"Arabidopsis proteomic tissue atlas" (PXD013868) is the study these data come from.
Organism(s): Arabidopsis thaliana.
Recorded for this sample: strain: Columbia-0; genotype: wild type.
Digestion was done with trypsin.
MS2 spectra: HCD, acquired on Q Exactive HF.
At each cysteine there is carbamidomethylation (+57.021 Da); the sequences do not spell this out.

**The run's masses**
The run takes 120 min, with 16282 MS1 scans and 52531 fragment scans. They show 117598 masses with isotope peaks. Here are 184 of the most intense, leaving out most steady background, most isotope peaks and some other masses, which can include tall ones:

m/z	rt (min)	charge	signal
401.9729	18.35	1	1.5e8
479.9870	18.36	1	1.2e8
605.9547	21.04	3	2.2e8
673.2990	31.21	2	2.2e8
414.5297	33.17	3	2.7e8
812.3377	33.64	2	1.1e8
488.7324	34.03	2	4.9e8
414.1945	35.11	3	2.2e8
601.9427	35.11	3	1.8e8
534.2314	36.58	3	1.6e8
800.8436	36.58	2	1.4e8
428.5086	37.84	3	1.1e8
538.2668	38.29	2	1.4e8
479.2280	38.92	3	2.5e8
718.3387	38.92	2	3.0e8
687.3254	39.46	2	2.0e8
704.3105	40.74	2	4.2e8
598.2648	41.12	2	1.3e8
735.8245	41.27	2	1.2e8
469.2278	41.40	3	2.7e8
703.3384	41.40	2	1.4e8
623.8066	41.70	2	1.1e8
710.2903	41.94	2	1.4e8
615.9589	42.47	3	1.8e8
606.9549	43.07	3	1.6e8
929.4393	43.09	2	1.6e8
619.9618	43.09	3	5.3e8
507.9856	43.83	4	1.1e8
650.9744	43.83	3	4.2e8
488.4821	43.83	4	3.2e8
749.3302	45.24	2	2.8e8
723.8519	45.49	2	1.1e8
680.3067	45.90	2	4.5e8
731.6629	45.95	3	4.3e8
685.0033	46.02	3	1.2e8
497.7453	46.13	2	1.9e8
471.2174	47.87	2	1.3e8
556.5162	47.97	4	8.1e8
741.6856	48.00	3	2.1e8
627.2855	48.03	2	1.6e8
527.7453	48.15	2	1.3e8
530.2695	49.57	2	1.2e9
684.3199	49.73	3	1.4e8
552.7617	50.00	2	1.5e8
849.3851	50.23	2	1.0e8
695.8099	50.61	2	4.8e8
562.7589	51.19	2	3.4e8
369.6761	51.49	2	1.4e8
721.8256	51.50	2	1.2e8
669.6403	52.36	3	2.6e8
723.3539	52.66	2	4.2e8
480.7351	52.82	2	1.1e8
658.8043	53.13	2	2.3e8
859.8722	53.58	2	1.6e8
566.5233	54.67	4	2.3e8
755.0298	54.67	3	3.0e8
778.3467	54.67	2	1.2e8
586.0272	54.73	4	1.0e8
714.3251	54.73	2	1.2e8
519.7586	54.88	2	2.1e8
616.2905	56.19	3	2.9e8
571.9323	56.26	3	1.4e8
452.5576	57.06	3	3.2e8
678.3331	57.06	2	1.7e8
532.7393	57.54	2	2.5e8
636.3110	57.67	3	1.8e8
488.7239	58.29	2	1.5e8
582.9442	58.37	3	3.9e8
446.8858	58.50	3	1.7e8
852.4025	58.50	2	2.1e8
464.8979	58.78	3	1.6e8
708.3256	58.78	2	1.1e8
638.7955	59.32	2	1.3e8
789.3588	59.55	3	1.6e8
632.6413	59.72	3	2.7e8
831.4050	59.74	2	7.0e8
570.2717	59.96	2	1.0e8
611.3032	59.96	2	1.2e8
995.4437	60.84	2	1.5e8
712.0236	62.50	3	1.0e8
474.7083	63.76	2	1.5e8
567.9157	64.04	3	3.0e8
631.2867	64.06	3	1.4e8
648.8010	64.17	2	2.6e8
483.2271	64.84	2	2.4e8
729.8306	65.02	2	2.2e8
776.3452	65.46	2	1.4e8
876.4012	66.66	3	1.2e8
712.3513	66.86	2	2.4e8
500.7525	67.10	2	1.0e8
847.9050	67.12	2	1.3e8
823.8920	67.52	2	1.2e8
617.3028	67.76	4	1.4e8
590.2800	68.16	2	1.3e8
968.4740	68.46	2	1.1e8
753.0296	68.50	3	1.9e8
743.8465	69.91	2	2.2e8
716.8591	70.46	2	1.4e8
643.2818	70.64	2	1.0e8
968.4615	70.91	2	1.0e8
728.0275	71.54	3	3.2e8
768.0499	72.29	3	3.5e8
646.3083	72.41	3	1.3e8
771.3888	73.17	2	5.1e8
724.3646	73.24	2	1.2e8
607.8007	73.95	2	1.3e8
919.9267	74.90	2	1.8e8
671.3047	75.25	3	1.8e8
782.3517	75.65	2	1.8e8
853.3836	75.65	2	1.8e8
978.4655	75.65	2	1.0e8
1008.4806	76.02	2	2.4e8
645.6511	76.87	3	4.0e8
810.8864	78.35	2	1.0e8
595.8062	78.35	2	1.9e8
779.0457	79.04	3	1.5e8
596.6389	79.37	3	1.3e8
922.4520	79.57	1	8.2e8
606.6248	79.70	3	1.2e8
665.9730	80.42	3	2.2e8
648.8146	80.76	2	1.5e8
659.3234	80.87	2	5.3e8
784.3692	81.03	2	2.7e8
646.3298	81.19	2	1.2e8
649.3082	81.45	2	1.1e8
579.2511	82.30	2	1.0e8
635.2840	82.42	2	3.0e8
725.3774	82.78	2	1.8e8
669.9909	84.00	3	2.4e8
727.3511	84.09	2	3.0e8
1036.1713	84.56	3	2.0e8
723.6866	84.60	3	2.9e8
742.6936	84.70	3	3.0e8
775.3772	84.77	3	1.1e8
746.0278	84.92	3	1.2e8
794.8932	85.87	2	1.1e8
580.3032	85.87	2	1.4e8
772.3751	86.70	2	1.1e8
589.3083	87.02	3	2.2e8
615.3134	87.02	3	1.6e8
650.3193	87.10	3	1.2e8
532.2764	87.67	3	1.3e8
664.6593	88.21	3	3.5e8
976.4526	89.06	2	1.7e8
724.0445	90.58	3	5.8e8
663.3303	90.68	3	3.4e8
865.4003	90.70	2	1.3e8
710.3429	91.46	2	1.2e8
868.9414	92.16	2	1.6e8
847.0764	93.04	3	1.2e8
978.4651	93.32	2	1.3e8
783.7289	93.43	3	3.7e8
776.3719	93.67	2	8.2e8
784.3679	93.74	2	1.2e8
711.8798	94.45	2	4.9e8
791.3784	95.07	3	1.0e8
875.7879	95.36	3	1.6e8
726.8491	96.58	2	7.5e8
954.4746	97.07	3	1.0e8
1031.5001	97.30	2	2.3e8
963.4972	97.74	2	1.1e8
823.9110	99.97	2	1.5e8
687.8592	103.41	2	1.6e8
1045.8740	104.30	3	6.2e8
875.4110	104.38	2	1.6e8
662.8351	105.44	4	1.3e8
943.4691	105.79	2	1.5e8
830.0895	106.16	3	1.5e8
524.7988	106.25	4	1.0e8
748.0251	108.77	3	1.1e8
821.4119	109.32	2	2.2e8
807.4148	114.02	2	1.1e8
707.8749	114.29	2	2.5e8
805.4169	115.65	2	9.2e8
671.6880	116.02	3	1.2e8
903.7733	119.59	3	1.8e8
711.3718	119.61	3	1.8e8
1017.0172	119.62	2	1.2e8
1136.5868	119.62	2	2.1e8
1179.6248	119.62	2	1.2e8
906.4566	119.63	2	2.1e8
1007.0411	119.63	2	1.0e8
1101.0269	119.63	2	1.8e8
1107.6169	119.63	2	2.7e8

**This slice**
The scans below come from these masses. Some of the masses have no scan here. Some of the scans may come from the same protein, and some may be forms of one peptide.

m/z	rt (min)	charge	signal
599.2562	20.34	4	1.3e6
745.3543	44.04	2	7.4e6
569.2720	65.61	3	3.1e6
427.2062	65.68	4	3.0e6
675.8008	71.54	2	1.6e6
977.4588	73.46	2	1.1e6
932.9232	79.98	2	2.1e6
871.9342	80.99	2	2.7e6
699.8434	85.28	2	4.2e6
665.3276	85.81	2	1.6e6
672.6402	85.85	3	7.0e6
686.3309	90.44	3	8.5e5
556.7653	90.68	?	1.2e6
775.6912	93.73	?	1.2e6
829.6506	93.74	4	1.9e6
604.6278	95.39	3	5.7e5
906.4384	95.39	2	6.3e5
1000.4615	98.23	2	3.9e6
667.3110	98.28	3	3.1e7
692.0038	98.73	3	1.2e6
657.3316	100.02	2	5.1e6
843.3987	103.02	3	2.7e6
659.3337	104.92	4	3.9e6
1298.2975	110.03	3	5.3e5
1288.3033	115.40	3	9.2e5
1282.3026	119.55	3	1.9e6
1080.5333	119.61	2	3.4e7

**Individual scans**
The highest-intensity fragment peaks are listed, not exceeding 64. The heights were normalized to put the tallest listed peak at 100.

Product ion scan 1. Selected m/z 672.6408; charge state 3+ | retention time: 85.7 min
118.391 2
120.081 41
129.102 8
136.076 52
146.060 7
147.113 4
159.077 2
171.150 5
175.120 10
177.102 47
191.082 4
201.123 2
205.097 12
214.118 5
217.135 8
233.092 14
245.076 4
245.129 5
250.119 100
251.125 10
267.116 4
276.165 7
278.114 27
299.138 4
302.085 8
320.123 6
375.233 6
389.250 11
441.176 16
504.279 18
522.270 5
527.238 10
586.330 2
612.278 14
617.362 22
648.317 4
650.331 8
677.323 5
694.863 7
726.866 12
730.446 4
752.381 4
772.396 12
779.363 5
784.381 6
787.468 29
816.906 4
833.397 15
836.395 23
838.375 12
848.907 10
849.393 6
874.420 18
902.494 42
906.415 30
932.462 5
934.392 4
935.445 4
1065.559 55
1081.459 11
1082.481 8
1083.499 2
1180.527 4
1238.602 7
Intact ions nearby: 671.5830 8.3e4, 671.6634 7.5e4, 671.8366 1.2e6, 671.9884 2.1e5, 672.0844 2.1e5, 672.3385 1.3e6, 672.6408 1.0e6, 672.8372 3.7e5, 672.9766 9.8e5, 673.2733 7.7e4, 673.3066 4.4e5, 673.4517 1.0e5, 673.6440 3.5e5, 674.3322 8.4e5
Peak labels: 177.10 = a2 | 120.08 = immonium F | 906.42 = y15²⁺ | 836.40 = y7 | 874.42 = y15-CH4SO²⁺ | 772.40 = y7-CH4SO | 205.10 = b2 | 726.87 = y12²⁺ | 1081.46 = b9 | 175.12 = y1 | 848.91 = y14²⁺ | 650.33 = y5 | 694.86 = y12-CH4SO²⁺ | 784.38 = y13²⁺ | 320.12 = b3 | 375.23 = y3 | 522.27 = y4 | 779.36 = y6 | 677.32 = y11²⁺ | 1180.53 = b10 | 816.91 = y14-CH4SO²⁺ | 934.39 = b8 | 752.38 = y13-CH4SO²⁺ | 586.33 = y5-CH4SO
Top hit: GFDEDVRDFVGEQM(+15.99)SLR 99%
Protein: Glutathione reductase, chloroplastic (EMB2360, P42770)

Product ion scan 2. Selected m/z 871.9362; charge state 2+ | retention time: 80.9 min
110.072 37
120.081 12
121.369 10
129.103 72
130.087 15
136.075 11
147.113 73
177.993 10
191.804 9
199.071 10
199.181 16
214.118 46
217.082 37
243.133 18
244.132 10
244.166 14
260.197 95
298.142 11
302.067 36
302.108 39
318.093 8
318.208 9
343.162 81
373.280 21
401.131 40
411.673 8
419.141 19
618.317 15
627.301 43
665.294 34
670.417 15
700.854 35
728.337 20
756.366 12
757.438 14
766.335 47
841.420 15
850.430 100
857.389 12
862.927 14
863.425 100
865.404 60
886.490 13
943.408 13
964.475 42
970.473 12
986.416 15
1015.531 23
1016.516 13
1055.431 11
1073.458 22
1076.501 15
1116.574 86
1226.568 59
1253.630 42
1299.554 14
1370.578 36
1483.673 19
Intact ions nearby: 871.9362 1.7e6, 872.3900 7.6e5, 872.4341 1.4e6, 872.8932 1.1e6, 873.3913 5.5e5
Peak labels: 863.43 = parent-NH3²⁺ | 260.20 = y2 | 1116.57 = y10 | 343.16 = b3 | 147.11 = y1 | 129.10 = y1-H2O | 214.12 = b2 | 627.30 = b5 | 1253.63 = y11 | 217.08 = int. ES | 110.07 = immonium H | 1370.58 = b12 | 700.85 = y12²⁺ | 1015.53 = y9 | 1073.46 = b9 | 373.28 = y3 | 728.34 = b6 | 1483.67 = b13 | 243.13 = int. IE | 670.42 = y6 | 130.09 = y1-NH3 | 618.32 = y11-H2O²⁺ | 986.42 = b8 | 862.93 = parent-H2O²⁺ | 757.44 = y7 | 1299.55 = b11 | 886.49 = y8 | 756.37 = y13-H2O²⁺ | 120.08 = immonium F | 857.39 = b7 | 298.14 = int. PEA | 1055.43 = b9-H2O | 199.07 = int. ES-H2O
Top hit: (+43.01)-GIEFHTEESPEAIIK 85%
Protein: Glutathione reductase, chloroplastic (EMB2360, P42770)

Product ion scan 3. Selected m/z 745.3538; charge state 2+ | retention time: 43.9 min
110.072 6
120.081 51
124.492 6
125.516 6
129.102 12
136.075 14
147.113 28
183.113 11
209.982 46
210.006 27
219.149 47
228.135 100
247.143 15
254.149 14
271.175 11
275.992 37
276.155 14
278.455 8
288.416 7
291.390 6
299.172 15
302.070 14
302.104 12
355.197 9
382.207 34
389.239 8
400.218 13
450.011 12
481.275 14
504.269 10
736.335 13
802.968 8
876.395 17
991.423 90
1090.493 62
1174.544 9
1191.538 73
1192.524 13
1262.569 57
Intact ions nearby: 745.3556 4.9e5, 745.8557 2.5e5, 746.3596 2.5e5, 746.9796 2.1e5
Peak labels: 228.14 = b3 | 991.42 = y8 | 1191.54 = y10 | 1090.49 = y9 | 1262.57 = y11 | 382.21 = b5-H2O | 147.11 = y1 | 876.40 = y7 | 299.17 = b4 | 276.16 = y2 | 481.28 = b6-H2O | 400.22 = b5 | 129.10 = y1-H2O | 271.18 = a4 | 504.27 = y4 | 389.24 = y3
Top hit: AGVATVDDQEDIEK 99%
Protein: Translation initiation factor IF3-1, mitochondrial (IF3-1, Q6NLP2)

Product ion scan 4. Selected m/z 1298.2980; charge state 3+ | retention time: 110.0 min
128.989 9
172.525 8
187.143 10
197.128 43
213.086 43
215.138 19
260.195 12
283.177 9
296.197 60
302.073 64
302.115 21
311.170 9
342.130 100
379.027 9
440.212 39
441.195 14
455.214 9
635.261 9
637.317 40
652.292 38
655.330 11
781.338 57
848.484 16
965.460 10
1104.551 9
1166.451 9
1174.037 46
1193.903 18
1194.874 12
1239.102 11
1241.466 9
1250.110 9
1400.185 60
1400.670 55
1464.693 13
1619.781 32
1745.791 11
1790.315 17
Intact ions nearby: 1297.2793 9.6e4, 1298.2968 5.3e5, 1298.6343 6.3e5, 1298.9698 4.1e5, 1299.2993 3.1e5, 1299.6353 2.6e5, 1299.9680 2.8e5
Peak labels: 342.13 = int. PDE | 1400.19 = y24²⁺ | 296.20 = b3-H2O | 1174.04 = y20²⁺ | 197.13 = b2-H2O | 213.09 = int. PD | 637.32 = b6-H2O | 440.21 = int. EPNV | 652.29 = int. PDEPNV | 1619.78 = y28²⁺ | 215.14 = b2 | 1790.32 = y31²⁺ | 848.48 = y7 | 441.20 = int. VPDE | 1464.69 = y25²⁺ | 260.20 = y2 | 655.33 = b6 | 1745.79 = y14 | 187.14 = y3²⁺ | 283.18 = int. PGK | 311.17 = int. PNV
Top hit: LTVPDEPNVEPLIEPGKFGDYQCNNAM(+15.99)GLW(+31.99)SLIK 35%
Protein: Arginine--tRNA ligase, cytoplasmic (At1g66530, Q9C713), if the peptide is right

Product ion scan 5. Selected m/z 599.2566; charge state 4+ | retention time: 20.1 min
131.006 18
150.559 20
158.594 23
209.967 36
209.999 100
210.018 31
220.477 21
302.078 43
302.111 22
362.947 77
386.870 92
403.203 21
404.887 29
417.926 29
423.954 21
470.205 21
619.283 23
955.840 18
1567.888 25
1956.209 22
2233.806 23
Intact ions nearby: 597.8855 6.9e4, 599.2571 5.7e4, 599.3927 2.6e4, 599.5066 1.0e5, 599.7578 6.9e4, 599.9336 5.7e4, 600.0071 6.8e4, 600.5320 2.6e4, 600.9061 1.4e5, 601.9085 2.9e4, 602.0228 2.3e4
Peak labels: 619.28 = y5 | 403.20 = y3
Top hit: ETDNNRLNDDDSKEETDNNR 60%
Protein: Surfeit locus protein 6 (AN1_LOCUS21330, A0A654FYJ4), if the peptide is right

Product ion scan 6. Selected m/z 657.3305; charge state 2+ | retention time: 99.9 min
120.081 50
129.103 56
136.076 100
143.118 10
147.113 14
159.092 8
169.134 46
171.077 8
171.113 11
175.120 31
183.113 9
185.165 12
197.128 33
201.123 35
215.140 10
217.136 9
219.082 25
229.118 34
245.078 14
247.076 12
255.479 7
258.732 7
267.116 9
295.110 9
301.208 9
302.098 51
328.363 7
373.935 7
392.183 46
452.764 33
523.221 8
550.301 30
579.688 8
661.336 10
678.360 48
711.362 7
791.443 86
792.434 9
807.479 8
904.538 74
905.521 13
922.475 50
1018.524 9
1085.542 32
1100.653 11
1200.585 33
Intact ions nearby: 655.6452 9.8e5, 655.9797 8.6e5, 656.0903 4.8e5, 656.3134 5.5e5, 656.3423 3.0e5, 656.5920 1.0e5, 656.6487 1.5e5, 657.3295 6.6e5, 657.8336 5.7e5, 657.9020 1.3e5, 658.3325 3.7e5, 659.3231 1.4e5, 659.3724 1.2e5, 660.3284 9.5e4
Peak labels: 136.08 = immonium Y | 791.44 = y6 | 120.08 = immonium F | 922.48 = y7 | 678.36 = y5 | 392.18 = b3 | 201.12 = a2 | 229.12 = b2 | 1200.59 = y9 | 1085.54 = y8 | 175.12 = y1 | 550.30 = y4 | 661.34 = y5-NH3 | 295.11 = int. YM | 267.12 = int. YM-CO | 523.22 = b4
Top hit: IDYMIQFLDR 99%
Protein: Type II inositol polyphosphate 5-phosphatase 15 (IP5P15, Q84W55)

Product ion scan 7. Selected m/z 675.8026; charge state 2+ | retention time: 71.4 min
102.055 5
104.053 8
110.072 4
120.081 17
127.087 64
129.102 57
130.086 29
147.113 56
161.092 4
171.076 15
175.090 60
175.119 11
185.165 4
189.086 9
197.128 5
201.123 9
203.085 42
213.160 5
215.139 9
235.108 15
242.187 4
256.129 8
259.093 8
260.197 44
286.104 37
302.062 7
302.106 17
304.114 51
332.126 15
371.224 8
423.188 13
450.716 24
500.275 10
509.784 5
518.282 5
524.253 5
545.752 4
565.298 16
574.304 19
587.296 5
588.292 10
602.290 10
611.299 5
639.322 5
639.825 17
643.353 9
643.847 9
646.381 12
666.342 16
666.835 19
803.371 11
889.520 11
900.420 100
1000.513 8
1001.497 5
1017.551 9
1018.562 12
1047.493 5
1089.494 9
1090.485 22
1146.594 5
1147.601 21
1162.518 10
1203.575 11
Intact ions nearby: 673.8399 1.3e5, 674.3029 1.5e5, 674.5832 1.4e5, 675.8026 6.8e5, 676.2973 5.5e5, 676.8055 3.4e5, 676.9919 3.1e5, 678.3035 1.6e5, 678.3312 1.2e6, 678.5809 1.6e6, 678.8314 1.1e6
Peak labels: 900.42 = y7 | 304.11 = b3 | 286.10 = b3-H2O | 450.72 = y7²⁺ | 120.08 = immonium F | 171.08 = b2-H2O | 175.12 = y1 | 803.37 = y6 | 1162.52 = y9 | 189.09 = b2 | 587.30 = y4 | 1047.49 = y8 | 102.06 = immonium E | 524.25 = y8²⁺ | 161.09 = a2
Top hit: STDFPESPWER 99%
Protein: WD40 domain-containing protein (At2g47410, A0A178W3E8)

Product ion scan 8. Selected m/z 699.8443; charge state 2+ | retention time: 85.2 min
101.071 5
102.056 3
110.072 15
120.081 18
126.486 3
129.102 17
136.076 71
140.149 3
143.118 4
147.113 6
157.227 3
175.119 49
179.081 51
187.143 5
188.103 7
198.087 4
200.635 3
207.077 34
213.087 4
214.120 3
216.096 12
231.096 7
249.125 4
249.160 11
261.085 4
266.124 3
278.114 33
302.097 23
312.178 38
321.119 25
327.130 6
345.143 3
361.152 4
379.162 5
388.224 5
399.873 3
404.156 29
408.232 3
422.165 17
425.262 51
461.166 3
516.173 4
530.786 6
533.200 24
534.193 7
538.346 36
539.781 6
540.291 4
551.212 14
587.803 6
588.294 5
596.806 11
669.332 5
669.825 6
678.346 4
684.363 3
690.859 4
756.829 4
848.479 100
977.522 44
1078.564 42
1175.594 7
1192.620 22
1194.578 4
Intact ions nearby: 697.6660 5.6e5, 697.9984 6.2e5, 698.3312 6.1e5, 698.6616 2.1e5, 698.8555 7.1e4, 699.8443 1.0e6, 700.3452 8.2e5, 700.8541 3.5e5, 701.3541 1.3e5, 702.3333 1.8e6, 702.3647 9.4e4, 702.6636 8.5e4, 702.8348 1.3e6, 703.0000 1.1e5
Peak labels: 848.48 = y6 | 136.08 = immonium Y | 179.08 = a1 | 425.26 = y3 | 175.12 = y1 | 977.52 = y7 | 1078.56 = y8 | 312.18 = y2 | 538.35 = y4 | 207.08 = b1 | 404.16 = b3-H2O | 321.12 = b2 | 533.20 = b4-H2O | 1192.62 = y9 | 120.08 = immonium F | 422.17 = b3 | 110.07 = immonium H | 551.21 = b4 | 216.10 = int. NT | 596.81 = y9²⁺ | 188.10 = int. NT-CO | 231.10 = int. TE | 1175.59 = y9-NH3 | 327.13 = int. NTE-H2O | 530.79 = y8-H2O²⁺ | 587.80 = y9-H2O²⁺ | 588.29 = y9-NH3²⁺ | 213.09 = int. TE-H2O | 198.09 = int. NT-H2O | 102.06 = immonium E | 345.14 = int. NTE | 408.23 = y3-NH3
Top hit: (+43.01)-YNTEFYILHR 90%
Protein: Aspartate--tRNA ligase 2, cytoplasmic (IBI1, Q9M084)

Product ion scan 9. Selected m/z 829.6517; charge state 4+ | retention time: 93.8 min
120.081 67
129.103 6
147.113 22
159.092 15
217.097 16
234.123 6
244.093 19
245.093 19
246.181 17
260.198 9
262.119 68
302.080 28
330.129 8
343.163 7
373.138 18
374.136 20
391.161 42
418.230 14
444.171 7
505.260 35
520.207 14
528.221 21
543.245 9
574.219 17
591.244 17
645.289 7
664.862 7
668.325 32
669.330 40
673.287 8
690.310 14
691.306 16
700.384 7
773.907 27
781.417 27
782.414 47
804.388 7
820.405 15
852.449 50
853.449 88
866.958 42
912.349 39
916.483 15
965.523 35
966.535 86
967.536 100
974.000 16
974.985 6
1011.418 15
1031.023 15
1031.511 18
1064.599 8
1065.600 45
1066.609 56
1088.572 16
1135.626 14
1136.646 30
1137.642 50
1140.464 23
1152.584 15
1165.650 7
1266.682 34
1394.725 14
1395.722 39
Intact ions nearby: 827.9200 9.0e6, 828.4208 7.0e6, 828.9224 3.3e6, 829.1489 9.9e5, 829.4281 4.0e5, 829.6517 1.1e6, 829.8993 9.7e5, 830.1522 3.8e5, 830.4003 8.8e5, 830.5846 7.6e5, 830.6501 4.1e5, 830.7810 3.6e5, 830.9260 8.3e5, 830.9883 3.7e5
Peak labels: 120.08 = immonium F | 866.96 = y14²⁺ | 912.35 = b9 | 773.91 = y13²⁺ | 1140.46 = b11 | 147.11 = y1 | 528.22 = b5 | 974.00 = y16²⁺ | 916.48 = y15²⁺ | 1011.42 = b10 | 1031.02 = y17²⁺ | 159.09 = immonium W | 260.20 = y2 | 700.38 = y12²⁺ | 343.16 = int. LND | 664.86 = y11²⁺ | 1165.65 = y10 | 129.10 = y1-H2O
Top hit: CPVGNPDGDVELNDVWFAYPSRPSHMILK at M+2 90%; else CPVGNPDGDVELN(+0.98)DVWFAYPSRPSHMILK at M+1 5%
Deamidation and a 13C precursor both add about 1 Da.
Protein: ABC transporter B family member 27 (ABCB27, Q0WML0)

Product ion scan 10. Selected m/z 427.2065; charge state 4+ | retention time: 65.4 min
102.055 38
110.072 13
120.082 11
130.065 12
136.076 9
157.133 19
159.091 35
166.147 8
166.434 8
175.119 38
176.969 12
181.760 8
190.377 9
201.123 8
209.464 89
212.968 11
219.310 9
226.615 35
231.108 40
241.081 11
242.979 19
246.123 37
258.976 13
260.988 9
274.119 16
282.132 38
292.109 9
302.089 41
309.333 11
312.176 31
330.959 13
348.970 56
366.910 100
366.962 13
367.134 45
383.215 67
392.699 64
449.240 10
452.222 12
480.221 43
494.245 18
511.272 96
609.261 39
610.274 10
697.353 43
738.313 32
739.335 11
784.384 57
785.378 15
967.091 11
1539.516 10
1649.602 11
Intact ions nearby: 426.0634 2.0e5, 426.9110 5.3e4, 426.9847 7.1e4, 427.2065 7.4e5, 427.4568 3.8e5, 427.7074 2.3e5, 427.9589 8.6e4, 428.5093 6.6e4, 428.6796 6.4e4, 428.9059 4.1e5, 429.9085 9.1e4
Peak labels: 511.27 = y4 | 383.22 = y3 | 392.70 = y6²⁺ | 784.38 = y6 | 367.13 = b4 | 697.35 = y5 | 480.22 = b5 | 609.26 = b6 | 175.12 = y1 | 102.06 = immonium E | 246.12 = int. SW-CO | 159.09 = immonium W | 738.31 = b7 | 312.18 = y2 | 494.25 = y4-NH3 | 274.12 = int. SW | 110.07 = immonium H | 452.22 = a5 | 449.24 = y7²⁺ | 292.11 = b3-H2O | 201.12 = int. LS
Top hit: GDHGIEEALSWQAHR 99%
Protein: Type II inositol polyphosphate 5-phosphatase 15 (IP5P15, Q84W55)

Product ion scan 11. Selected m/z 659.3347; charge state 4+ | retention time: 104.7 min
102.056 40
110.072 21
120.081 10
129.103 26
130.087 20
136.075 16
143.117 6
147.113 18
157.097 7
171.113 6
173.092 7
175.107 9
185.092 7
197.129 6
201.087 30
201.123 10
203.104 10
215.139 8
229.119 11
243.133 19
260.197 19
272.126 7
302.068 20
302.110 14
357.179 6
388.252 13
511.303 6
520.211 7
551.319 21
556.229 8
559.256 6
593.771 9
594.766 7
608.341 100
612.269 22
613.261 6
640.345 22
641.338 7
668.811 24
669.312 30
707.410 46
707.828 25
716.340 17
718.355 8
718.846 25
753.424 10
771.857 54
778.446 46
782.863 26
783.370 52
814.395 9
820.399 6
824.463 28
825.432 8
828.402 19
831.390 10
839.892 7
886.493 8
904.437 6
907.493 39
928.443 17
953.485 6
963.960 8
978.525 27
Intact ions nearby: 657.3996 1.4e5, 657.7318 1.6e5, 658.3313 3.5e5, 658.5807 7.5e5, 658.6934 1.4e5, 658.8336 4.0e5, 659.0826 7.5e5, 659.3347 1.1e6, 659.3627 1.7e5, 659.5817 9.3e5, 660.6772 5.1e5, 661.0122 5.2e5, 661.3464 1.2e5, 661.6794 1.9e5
Peak labels: 608.34 = y6 | 771.86 = b13²⁺ | 707.41 = y7 | 778.45 = y8 | 102.06 = immonium E | 907.49 = y9 | 201.09 = int. AE | 978.53 = y10 | 129.10 = y1-H2O | 707.83 = b12²⁺ | 551.32 = y5 | 130.09 = y1-NH3 | 828.40 = b14²⁺ | 260.20 = y2 | 243.13 = int. EL | 147.11 = y1 | 928.44 = b8 | 136.08 = immonium Y | 388.25 = y4 | 229.12 = int. LD | 831.39 = b7 | 201.12 = int. LD-CO | 593.77 = b10²⁺ | 215.14 = int. EL-CO | 963.96 = b17²⁺ | 157.10 = int. VG | 185.09 = int. SP | 272.13 = int. AEA | 173.09 = int. AE-CO | 143.12 = int. AV-CO | 171.11 = int. AV | 357.18 = int. LDQ
Top hit: GKDKEWSPEELDQIAEAVGYGALK at M+1 99%
Protein: Arginine--tRNA ligase, cytoplasmic (At1g66530, Q9C713)

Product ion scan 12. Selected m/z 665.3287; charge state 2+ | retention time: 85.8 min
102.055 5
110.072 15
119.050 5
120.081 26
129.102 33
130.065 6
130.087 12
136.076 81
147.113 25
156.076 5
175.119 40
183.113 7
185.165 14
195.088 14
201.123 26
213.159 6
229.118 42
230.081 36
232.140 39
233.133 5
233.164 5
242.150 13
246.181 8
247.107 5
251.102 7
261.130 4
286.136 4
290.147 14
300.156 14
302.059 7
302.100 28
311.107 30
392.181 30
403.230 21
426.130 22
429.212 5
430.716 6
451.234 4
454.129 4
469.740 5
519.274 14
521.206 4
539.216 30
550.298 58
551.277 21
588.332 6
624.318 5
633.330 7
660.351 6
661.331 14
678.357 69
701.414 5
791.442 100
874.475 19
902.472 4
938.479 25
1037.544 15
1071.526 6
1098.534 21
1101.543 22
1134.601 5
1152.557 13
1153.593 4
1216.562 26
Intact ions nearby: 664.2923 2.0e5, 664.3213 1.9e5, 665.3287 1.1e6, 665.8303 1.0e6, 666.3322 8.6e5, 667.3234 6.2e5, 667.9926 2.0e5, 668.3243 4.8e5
Against scan 6, the neutral mass is about 16.00 Da heavier. Recurring here: that scan's b2, b3, y1, y4, y5 and y6. Shifted by that mass: that scan's b4 to 539.22, y7 to 938.48, y8 to 1101.54, y9 to 1216.56.
Peak labels: 791.44 = y6 | 136.08 = immonium Y | 678.36 = y5 | 550.30 = y4 | 229.12 = b2 | 175.12 = y1 | 539.22 = b4 | 392.18 = b3 | 311.11 = int. YM(+15.99) | 201.12 = a2 | 1216.56 = y9 | 120.08 = immonium F | 938.48 = y7 | 426.13 = int. DYM(+15.99) | 1101.54 = y8 | 551.28 = y8²⁺ | 403.23 = y3 | 874.48 = y7-CH4SO | 1037.54 = y8-CH4SO | 519.27 = y8-CH4SO²⁺ | 661.33 = y5-NH3 | 290.15 = y2 | 242.15 = int. IQ | 633.33 = parent-CH4SO²⁺ | 660.35 = y5-H2O | 469.74 = y7²⁺ | 521.21 = b4-H2O
Top hit: IDYM(+15.99)IQFLDR 99%
Protein: Type II inositol polyphosphate 5-phosphatase 15 (IP5P15, Q84W55)

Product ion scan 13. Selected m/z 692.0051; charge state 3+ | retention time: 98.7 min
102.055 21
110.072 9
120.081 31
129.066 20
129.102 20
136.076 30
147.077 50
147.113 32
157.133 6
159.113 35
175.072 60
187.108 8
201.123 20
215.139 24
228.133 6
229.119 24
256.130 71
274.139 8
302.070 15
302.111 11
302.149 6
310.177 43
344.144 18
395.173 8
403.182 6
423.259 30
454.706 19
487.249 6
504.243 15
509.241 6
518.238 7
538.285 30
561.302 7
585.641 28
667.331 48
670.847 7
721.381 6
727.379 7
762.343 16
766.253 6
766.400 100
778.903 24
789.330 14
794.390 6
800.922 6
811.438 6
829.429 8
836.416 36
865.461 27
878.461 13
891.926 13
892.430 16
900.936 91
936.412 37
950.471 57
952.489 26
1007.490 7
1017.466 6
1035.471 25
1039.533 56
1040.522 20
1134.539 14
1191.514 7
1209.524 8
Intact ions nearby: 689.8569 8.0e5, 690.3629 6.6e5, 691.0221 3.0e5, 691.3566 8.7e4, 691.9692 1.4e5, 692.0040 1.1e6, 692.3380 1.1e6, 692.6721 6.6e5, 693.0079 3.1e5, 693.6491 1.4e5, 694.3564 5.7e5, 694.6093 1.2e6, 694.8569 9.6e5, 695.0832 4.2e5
Peak labels: 766.40 = y6 | 900.94 = y15²⁺ | 256.13 = b3-H2O | 175.07 = b2 | 950.47 = y16²⁺ | 1039.53 = y9 | 147.08 = a2 | 667.33 = y5 | 310.18 = y2 | 936.41 = b8 | 836.42 = y14²⁺ | 159.11 = int. SV-CO | 147.11 = y1 | 120.08 = immonium F | 136.08 = immonium Y | 423.26 = y3 | 538.29 = y4 | 865.46 = y7 | 952.49 = y8 | 1035.47 = b9 | 229.12 = int. VE | 778.90 = y13²⁺ | 102.06 = immonium E | 129.10 = y1-H2O | 201.12 = int. VE-CO | 344.14 = int. VED | 892.43 = y15-NH3²⁺ | 789.33 = b7 | 891.93 = y15-H2O²⁺ | 1209.52 = b11 | 274.14 = b3 | 187.11 = int. SV | 395.17 = b7²⁺ | 518.24 = b9²⁺ | 1191.51 = b11-H2O | 403.18 = b4 | 1017.47 = b9-H2O | 721.38 = y12²⁺ | 509.24 = b9-H2O²⁺
Top hit: SSVEDDRFVSSVVEDLYK 99%
Protein: Pentatricopeptide repeat-containing protein At5g27270 (EMB976, O04647)

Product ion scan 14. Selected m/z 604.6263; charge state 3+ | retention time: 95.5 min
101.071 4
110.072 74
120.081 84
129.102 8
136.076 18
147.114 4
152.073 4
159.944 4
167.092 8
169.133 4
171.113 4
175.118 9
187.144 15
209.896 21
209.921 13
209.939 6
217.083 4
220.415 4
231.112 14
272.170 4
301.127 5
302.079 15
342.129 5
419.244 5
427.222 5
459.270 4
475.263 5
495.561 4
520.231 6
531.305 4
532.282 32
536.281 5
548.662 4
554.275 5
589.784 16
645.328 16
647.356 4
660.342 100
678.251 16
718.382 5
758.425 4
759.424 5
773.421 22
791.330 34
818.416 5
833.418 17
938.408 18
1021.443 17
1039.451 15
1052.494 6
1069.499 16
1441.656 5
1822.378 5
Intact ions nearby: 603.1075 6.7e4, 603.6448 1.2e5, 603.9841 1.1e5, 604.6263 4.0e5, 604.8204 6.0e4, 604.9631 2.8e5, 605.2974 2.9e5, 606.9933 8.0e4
Peak labels: 660.34 = y8 | 120.08 = immonium F | 110.07 = immonium H | 791.33 = b6 | 532.28 = y6 | 773.42 = y9 | 136.08 = immonium Y | 938.41 = b7 | 1021.44 = b8-H2O | 678.25 = b5 | 1039.45 = b8 | 175.12 = y1 | 520.23 = b8²⁺ | 301.13 = b2 | 475.26 = y5 | 171.11 = int. IG
Top hit: HYDFDLFTIGAGSGGVR 99%
Protein: Glutathione reductase, chloroplastic (EMB2360, P42770)

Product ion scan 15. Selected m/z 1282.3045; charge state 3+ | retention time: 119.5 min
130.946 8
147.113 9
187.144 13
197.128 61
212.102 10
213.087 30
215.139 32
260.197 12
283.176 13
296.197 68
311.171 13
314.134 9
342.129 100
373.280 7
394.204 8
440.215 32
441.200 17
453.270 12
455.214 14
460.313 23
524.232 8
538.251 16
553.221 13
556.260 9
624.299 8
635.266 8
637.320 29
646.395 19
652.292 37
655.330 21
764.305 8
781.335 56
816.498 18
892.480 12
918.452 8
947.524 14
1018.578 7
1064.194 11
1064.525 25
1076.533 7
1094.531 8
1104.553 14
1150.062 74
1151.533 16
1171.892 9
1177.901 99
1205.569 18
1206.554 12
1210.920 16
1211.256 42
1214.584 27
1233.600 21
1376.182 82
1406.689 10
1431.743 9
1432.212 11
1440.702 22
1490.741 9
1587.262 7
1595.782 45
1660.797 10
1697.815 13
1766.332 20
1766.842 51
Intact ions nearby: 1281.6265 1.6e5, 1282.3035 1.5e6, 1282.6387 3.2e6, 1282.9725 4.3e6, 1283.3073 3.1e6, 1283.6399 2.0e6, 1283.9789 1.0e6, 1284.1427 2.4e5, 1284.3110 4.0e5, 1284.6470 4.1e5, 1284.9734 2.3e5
Peak labels: 342.13 = int. PDE | 1177.90 = y31³⁺ | 1376.18 = y24²⁺ | 1150.06 = y20²⁺ | 296.20 = b3-H2O | 197.13 = b2-H2O | 1766.84 = y31²⁺ iso1 | 1595.78 = y28²⁺ | 1211.26 = y32³⁺ iso1 | 652.29 = int. PDEPNV | 440.22 = int. EPNV | 215.14 = b2 | 213.09 = int. PD | 637.32 = b6-H2O | 1214.58 = y21²⁺ | 460.31 = y4 | 1440.70 = y25²⁺ | 655.33 = b6 | 1766.33 = y31²⁺ | 646.40 = y5 | 1205.57 = y21-H2O²⁺ | 816.50 = y7 | 441.20 = int. VPDE | 1210.92 = y32³⁺ | 947.52 = y8 | 283.18 = int. PGK | 311.17 = int. PNV | 1697.82 = y14 | 187.14 = y3²⁺ | 260.20 = y2 | 453.27 = int. EPLI | 1432.21 = y25-NH3²⁺ | 1406.69 = y12 | 212.10 = int. PN | 147.11 = y1 | 1094.53 = b10 | 1018.58 = y9 | 1076.53 = b10-H2O | 373.28 = y3 | 1587.26 = y28-NH3²⁺
Top hit: LTVPDEPNVEPLIEPGKFGDYQCNNAMGLWSLIK 99%
Protein: Arginine--tRNA ligase, cytoplasmic (At1g66530, Q9C713)

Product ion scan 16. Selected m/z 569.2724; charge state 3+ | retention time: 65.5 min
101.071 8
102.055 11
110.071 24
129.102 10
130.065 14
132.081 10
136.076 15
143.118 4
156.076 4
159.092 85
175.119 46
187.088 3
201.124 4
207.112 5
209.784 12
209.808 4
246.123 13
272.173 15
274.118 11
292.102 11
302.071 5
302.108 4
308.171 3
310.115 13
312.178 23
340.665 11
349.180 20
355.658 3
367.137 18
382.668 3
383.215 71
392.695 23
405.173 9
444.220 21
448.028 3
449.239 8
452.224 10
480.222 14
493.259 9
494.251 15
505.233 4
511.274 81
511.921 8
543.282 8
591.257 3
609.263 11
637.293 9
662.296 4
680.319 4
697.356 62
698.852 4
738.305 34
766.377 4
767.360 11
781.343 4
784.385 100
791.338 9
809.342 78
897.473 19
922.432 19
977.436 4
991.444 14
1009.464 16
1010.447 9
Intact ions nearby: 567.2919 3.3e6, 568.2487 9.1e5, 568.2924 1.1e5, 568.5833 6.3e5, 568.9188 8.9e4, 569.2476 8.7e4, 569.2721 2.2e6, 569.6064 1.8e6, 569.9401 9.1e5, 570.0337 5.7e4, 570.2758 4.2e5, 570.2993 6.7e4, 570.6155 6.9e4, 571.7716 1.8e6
Same neutral mass as scan 10, at another charge and at about the same time. Recurring here: scan 10's y1, y2, y3, y4, y5, y6, y6²⁺ and y7²⁺.
Peak labels: 784.39 = y6 | 159.09 = immonium W | 511.27 = y4 | 809.34 = b8 | 383.22 = y3 | 697.36 = y5 | 175.12 = y1 | 738.31 = b7 | 110.07 = immonium H | 312.18 = y2 | 392.70 = y6²⁺ | 349.18 = y5²⁺ | 922.43 = b9 | 897.47 = y7 | 367.14 = b4 | 1009.46 = b10 | 494.25 = y4-NH3 | 991.44 = b10-H2O | 480.22 = b5 | 246.12 = int. SW-CO | 310.12 = b3 | 340.67 = y5-NH3²⁺ | 767.36 = y6-NH3 | 292.10 = b3-H2O | 274.12 = int. SW | 609.26 = b6 | 102.06 = immonium E | 452.22 = a5 | 405.17 = b8²⁺ | 791.34 = b8-H2O | 493.26 = y4-H2O | 449.24 = y7²⁺ | 101.07 = immonium Q | 511.92 = y13³⁺ | 698.85 = y12²⁺ | 781.34 = a8 | 766.38 = y6-H2O | 662.30 = b12²⁺ | 201.12 = int. LS | 505.23 = b10²⁺ | 591.26 = b6-H2O | 308.17 = int. HGI
Top hit: GDHGIEEALSWQAHR 99%
Protein: Type II inositol polyphosphate 5-phosphatase 15 (IP5P15, Q84W55)

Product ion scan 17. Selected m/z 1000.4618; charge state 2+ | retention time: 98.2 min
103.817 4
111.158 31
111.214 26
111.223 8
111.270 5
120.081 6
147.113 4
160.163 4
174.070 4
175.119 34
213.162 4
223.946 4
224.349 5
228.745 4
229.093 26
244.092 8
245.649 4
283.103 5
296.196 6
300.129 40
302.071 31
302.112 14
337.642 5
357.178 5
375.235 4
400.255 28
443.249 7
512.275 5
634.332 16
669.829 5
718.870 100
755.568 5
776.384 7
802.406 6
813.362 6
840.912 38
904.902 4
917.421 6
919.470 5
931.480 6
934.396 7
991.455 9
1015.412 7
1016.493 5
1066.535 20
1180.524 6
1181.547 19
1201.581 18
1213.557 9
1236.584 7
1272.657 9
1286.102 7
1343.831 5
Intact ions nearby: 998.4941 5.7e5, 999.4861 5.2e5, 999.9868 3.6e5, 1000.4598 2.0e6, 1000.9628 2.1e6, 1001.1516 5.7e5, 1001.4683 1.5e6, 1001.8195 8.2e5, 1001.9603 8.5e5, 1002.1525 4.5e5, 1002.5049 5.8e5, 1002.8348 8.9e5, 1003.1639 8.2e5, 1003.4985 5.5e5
Against scan 1, this peptide measures about 15.99 Da lighter. Shared peaks include scan 1's b8, b10, y1 and y3. Moved by the same mass, divided by the ion's charge: that scan's y5 to 634.33, y12²⁺ to 718.87, y13²⁺ to 776.38, y14²⁺ to 840.91.
Peak labels: 718.87 = y12²⁺ | 840.91 = y14²⁺ | 175.12 = y1 | 1066.54 = y9 | 1181.55 = y10 | 634.33 = y5 | 302.11 = b3-H2O | 991.46 = parent-H2O²⁺ | 934.40 = b8 | 776.38 = y13²⁺ | 1180.52 = b10 | 813.36 = b14²⁺ | 120.08 = immonium F | 919.47 = y8 | 375.24 = y3 | 904.90 = b16-NH3²⁺
Top hit: GFDEDVRDFVGEQMSLR 99%
Protein: Glutathione reductase, chloroplastic (EMB2360, P42770)

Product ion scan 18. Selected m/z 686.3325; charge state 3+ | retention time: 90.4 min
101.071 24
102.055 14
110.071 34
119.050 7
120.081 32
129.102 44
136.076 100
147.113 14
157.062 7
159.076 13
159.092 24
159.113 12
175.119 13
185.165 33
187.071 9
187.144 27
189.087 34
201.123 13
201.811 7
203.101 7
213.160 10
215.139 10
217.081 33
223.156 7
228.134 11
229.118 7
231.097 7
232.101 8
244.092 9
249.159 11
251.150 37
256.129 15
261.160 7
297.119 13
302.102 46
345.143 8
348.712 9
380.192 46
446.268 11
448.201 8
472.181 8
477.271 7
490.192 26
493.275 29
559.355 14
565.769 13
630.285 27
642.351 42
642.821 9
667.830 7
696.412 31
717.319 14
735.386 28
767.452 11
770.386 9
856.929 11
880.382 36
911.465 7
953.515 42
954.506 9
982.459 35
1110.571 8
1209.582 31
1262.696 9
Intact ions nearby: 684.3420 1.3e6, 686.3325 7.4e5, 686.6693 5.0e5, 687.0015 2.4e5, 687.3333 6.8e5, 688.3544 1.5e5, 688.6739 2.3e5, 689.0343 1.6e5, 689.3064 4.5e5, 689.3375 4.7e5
Peak labels: 953.52 = y8 | 642.35 = y12²⁺ | 189.09 = a2 | 110.07 = immonium H | 217.08 = b2 | 696.41 = y6 | 735.39 = y13²⁺ | 490.19 = int. EWSS | 159.09 = immonium W | 101.07 = immonium Q | 102.06 = immonium E | 559.36 = y5 | 175.12 = y1 | 446.27 = y4 | 856.93 = y15²⁺ | 767.45 = y7 | 348.71 = y6²⁺ | 345.14 = b3 | 477.27 = y8²⁺
Top hit: SEQNEWSSGVWAHLTAVR 99%
Protein: Hydroxyethylthiazole kinase (THIM, Q9LIQ4)

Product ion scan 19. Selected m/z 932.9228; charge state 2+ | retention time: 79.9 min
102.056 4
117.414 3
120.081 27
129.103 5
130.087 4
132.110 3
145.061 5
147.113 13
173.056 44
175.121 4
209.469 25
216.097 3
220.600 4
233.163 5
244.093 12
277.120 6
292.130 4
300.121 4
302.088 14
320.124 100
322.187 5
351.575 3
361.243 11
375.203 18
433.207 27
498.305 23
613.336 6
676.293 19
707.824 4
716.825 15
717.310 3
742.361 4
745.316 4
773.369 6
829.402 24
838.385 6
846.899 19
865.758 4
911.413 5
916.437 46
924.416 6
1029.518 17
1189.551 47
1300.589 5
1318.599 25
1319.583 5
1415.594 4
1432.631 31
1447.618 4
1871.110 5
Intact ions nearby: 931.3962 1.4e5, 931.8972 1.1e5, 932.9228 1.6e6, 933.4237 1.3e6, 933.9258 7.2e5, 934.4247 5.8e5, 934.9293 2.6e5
Peak labels: 320.12 = b2 | 1189.55 = y10 | 916.44 = y8 | 173.06 = b1 | 1432.63 = y12 | 433.21 = b3 | 120.08 = immonium F | 1318.60 = y11 | 829.40 = y7 | 498.31 = y4 | 676.29 = b5 | 846.90 = y14²⁺ | 375.20 = int. FLN | 1029.52 = y9 | 716.83 = y12²⁺ | 147.11 = y1 | 244.09 = int. NE | 361.24 = y3 | 924.42 = parent-NH3²⁺ | 613.34 = y5 | 838.39 = y14-NH3²⁺ | 773.37 = y13²⁺ | 129.10 = y1-H2O | 1300.59 = y11-H2O | 145.06 = a1 | 707.82 = y12-H2O²⁺ | 742.36 = y6 | 292.13 = a2 | 130.09 = y1-NH3 | 1415.59 = y12-NH3 | 102.06 = immonium E | 216.10 = int. NE-CO
Top hit: (+43.01)-EFLNECLSSEDHTIK 90%
Protein: Importin subunit beta-1 (KPNB1, Q9FJD4)

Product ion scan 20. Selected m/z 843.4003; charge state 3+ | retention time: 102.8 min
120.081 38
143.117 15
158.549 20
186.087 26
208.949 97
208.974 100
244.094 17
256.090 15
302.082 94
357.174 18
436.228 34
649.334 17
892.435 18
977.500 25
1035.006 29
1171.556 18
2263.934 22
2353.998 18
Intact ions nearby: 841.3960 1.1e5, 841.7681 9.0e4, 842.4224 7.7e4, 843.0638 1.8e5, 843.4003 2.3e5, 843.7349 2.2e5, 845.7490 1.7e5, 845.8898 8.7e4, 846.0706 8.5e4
Peak labels: 120.08 = immonium F | 436.23 = y4 | 1035.01 = y20²⁺ | 186.09 = b2 | 977.50 = y19²⁺ | 892.44 = y17²⁺ | 1171.56 = y23²⁺ | 649.33 = y6
Top hit: ANGSEN(+0.98)GLNDLEHGVVEAANVGFGR at M+1 90%
Protein: ABC transporter B family member 27 (ABCB27, Q0WML0)

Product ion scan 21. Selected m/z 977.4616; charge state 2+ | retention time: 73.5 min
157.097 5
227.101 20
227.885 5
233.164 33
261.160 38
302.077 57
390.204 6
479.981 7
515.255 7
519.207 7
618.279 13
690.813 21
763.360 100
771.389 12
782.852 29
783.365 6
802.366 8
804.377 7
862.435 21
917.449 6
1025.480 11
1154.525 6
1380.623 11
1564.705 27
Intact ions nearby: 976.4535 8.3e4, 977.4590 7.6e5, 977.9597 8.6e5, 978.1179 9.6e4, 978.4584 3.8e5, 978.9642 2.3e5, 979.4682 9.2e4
Peak labels: 763.36 = y7 | 261.16 = b2 | 233.16 = a2 | 782.85 = y14²⁺ | 1564.71 = y14 | 862.44 = y8 | 690.81 = y12²⁺ | 227.10 = int. EP | 618.28 = int. PEEYV | 1025.48 = y9 | 1380.62 = y12 | 519.21 = int. PEEY | 1154.53 = y10 | 390.20 = b3
Top hit: FLEPSPEEYVPETSSSR 90%
Protein: DNA mismatch repair protein MSH3 (MSH3, O65607)

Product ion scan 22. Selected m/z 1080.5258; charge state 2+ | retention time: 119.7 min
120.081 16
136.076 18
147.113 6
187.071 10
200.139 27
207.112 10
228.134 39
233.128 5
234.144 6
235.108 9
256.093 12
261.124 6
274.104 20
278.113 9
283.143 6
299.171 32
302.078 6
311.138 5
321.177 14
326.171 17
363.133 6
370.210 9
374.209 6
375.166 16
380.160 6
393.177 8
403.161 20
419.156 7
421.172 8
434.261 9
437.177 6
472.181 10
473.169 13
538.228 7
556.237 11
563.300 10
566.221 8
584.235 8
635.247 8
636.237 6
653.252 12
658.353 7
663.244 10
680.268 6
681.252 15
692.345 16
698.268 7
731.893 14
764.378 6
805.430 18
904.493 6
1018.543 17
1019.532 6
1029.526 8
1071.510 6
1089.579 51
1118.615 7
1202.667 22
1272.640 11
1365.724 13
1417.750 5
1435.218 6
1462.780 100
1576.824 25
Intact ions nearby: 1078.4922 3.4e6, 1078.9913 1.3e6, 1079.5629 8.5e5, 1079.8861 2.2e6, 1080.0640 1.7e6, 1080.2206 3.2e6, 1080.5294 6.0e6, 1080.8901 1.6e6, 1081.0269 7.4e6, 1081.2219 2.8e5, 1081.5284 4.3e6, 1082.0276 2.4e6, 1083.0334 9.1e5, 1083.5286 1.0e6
Peak labels: 1462.78 = y13 | 1089.58 = y10 | 299.17 = int. IAN | 1576.82 = y14 | 1202.67 = y11 | 274.10 = b3 | 403.16 = b4-H2O | 136.08 = immonium Y | 805.43 = y7 | 1018.54 = y9 | 120.08 = immonium F | 692.35 = y6 | 375.17 = int. YNP | 681.25 = b6-NH3 | 321.18 = y3 | 731.89 = y13²⁺ | 1365.72 = y12 | 256.09 = b3-H2O | 556.24 = a5 | 207.11 = int. SF-CO | 563.30 = y5 | 187.07 = b2 | 278.11 = int. YN | 434.26 = y4 | 235.11 = int. SF | 584.24 = b5 | 421.17 = b4 | 393.18 = a4 | 566.22 = b5-H2O | 658.35 = int. PYIANV | 538.23 = int. YNPY | 904.49 = y8 | 261.12 = int. PY | 234.14 = y2 | 283.14 = int. FY-CO | 680.27 = b6-H2O | 374.21 = int. PYI | 147.11 = y1 | 233.13 = int. PY-CO | 311.14 = int. FY
Top hit: GESFYNPYIANVIEELSSK 99%
Protein: Arginine--tRNA ligase, cytoplasmic (At1g66530, Q9C713)

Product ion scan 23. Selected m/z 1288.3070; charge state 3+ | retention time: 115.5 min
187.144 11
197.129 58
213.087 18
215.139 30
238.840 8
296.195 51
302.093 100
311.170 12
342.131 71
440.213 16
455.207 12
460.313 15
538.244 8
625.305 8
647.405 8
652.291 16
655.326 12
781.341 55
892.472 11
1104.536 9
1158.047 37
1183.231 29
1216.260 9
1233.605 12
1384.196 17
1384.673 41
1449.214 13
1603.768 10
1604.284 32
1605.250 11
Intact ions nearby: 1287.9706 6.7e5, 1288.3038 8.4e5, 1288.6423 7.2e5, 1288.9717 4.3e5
Peak labels: 342.13 = int. PDE | 197.13 = b2-H2O | 296.20 = b3-H2O | 1158.05 = y20²⁺ | 1604.28 = y28²⁺ iso1 | 215.14 = b2 | 1183.23 = y31³⁺ | 1384.20 = y24²⁺ | 652.29 = int. PDEPNV | 440.21 = int. EPNV | 460.31 = y4 | 311.17 = int. PNV | 655.33 = b6 | 187.14 = y3²⁺ | 1603.77 = y28²⁺ | 1216.26 = y32³⁺
Top hit: LTVPDEPNVEPLIEPGKFGDYQCNNAM(+15.99)GLWSLIK at M+2 45%; else LTVPDEPN(+0.98)VEPLIEPGKFGDYQCNNAM(+15.99)GLWSLIK at M+1 5%; else LTVPDEPNVEPLIEPGKFGDYQCNNAMGLW(+15.99)SLIK at M+2 5%
Protein: Arginine--tRNA ligase, cytoplasmic (At1g66530, Q9C713), if the peptide is right

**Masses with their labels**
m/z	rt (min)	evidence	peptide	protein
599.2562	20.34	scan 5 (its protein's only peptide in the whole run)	ETDNNRLNDDDSKEETDNNR (uncertain)	Surfeit locus protein 6 (A0A654FYJ4), if the peptide is right (rests on one peptide)
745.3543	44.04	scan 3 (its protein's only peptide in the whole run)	AGVATVDDQEDIEK	IF3-1 (rests on one peptide)
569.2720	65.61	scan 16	GDHGIEEALSWQAHR	IP5P15
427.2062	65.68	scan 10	GDHGIEEALSWQAHR	IP5P15
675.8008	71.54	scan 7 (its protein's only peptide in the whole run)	STDFPESPWER	WD40 domain-containing protein (A0A178W3E8) (rests on one peptide)
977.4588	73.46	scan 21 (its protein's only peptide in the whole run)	FLEPSPEEYVPETSSSR	MSH3 (rests on one peptide)
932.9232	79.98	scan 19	(+43.01)-EFLNECLSSEDHTIK	KPNB1
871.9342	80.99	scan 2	(+43.01)-GIEFHTEESPEAIIK	EMB2360
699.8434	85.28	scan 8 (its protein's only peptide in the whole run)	(+43.01)-YNTEFYILHR	IBI1 (rests on one peptide)
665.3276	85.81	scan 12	IDYM(+15.99)IQFLDR	IP5P15
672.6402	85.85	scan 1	GFDEDVRDFVGEQM(+15.99)SLR	EMB2360
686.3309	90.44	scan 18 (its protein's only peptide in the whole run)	SEQNEWSSGVWAHLTAVR	THIM (rests on one peptide)
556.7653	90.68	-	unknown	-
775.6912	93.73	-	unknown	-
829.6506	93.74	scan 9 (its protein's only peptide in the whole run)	CPVGNPDGDVELNDVWFAYPSRPSHMILK at M+2	ABCB27 (rests on one peptide)
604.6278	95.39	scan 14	HYDFDLFTIGAGSGGVR	EMB2360
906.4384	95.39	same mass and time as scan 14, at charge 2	HYDFDLFTIGAGSGGVR	EMB2360
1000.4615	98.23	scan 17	GFDEDVRDFVGEQMSLR	EMB2360
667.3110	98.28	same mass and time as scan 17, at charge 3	GFDEDVRDFVGEQMSLR	EMB2360
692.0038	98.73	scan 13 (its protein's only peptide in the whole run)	SSVEDDRFVSSVVEDLYK	EMB976 (rests on one peptide)
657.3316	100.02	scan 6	IDYMIQFLDR	IP5P15
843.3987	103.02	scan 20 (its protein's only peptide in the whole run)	ANGSEN(+0.98)GLNDLEHGVVEAANVGFGR at M+1	ABCB27 (rests on one peptide)
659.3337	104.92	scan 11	GKDKEWSPEELDQIAEAVGYGALK at M+1	At1g66530
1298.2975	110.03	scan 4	LTVPDEPNVEPLIEPGKFGDYQCNNAM(+15.99)GLW(+31.99)SLIK (only a guess)	At1g66530, if the peptide is right
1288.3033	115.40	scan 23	LTVPDEPNVEPLIEPGKFGDYQCNNAM(+15.99)GLWSLIK at M+2 (only a guess)	At1g66530, if the peptide is right
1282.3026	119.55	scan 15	LTVPDEPNVEPLIEPGKFGDYQCNNAMGLWSLIK	At1g66530
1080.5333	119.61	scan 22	GESFYNPYIANVIEELSSK	At1g66530

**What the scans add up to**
- Scans 1, 2, 14 and 17: 3 peptides of Glutathione reductase, chloroplastic (EMB2360, P42770). These scans cover residues 85-101 and 298-329 of its 565 residues.
- Scans 6, 10, 12 and 16: 2 peptides of Type II inositol polyphosphate 5-phosphatase 15 (IP5P15, Q84W55). These scans cover residues 56-65 and 213-227 of its 1101 residues.
- Scans 9 and 20: 2 peptides of ABC transporter B family member 27 (ABCB27, Q0WML0). These scans cover residues 35-59 and 387-415 of its 644 residues.
- Scans 11, 15 and 22: 3 peptides of Arginine--tRNA ligase, cytoplasmic (At1g66530, Q9C713). These scans cover residues 28-61, 272-290 and 422-445 of its 590 residues. Scans 4 and 23 may belong here too.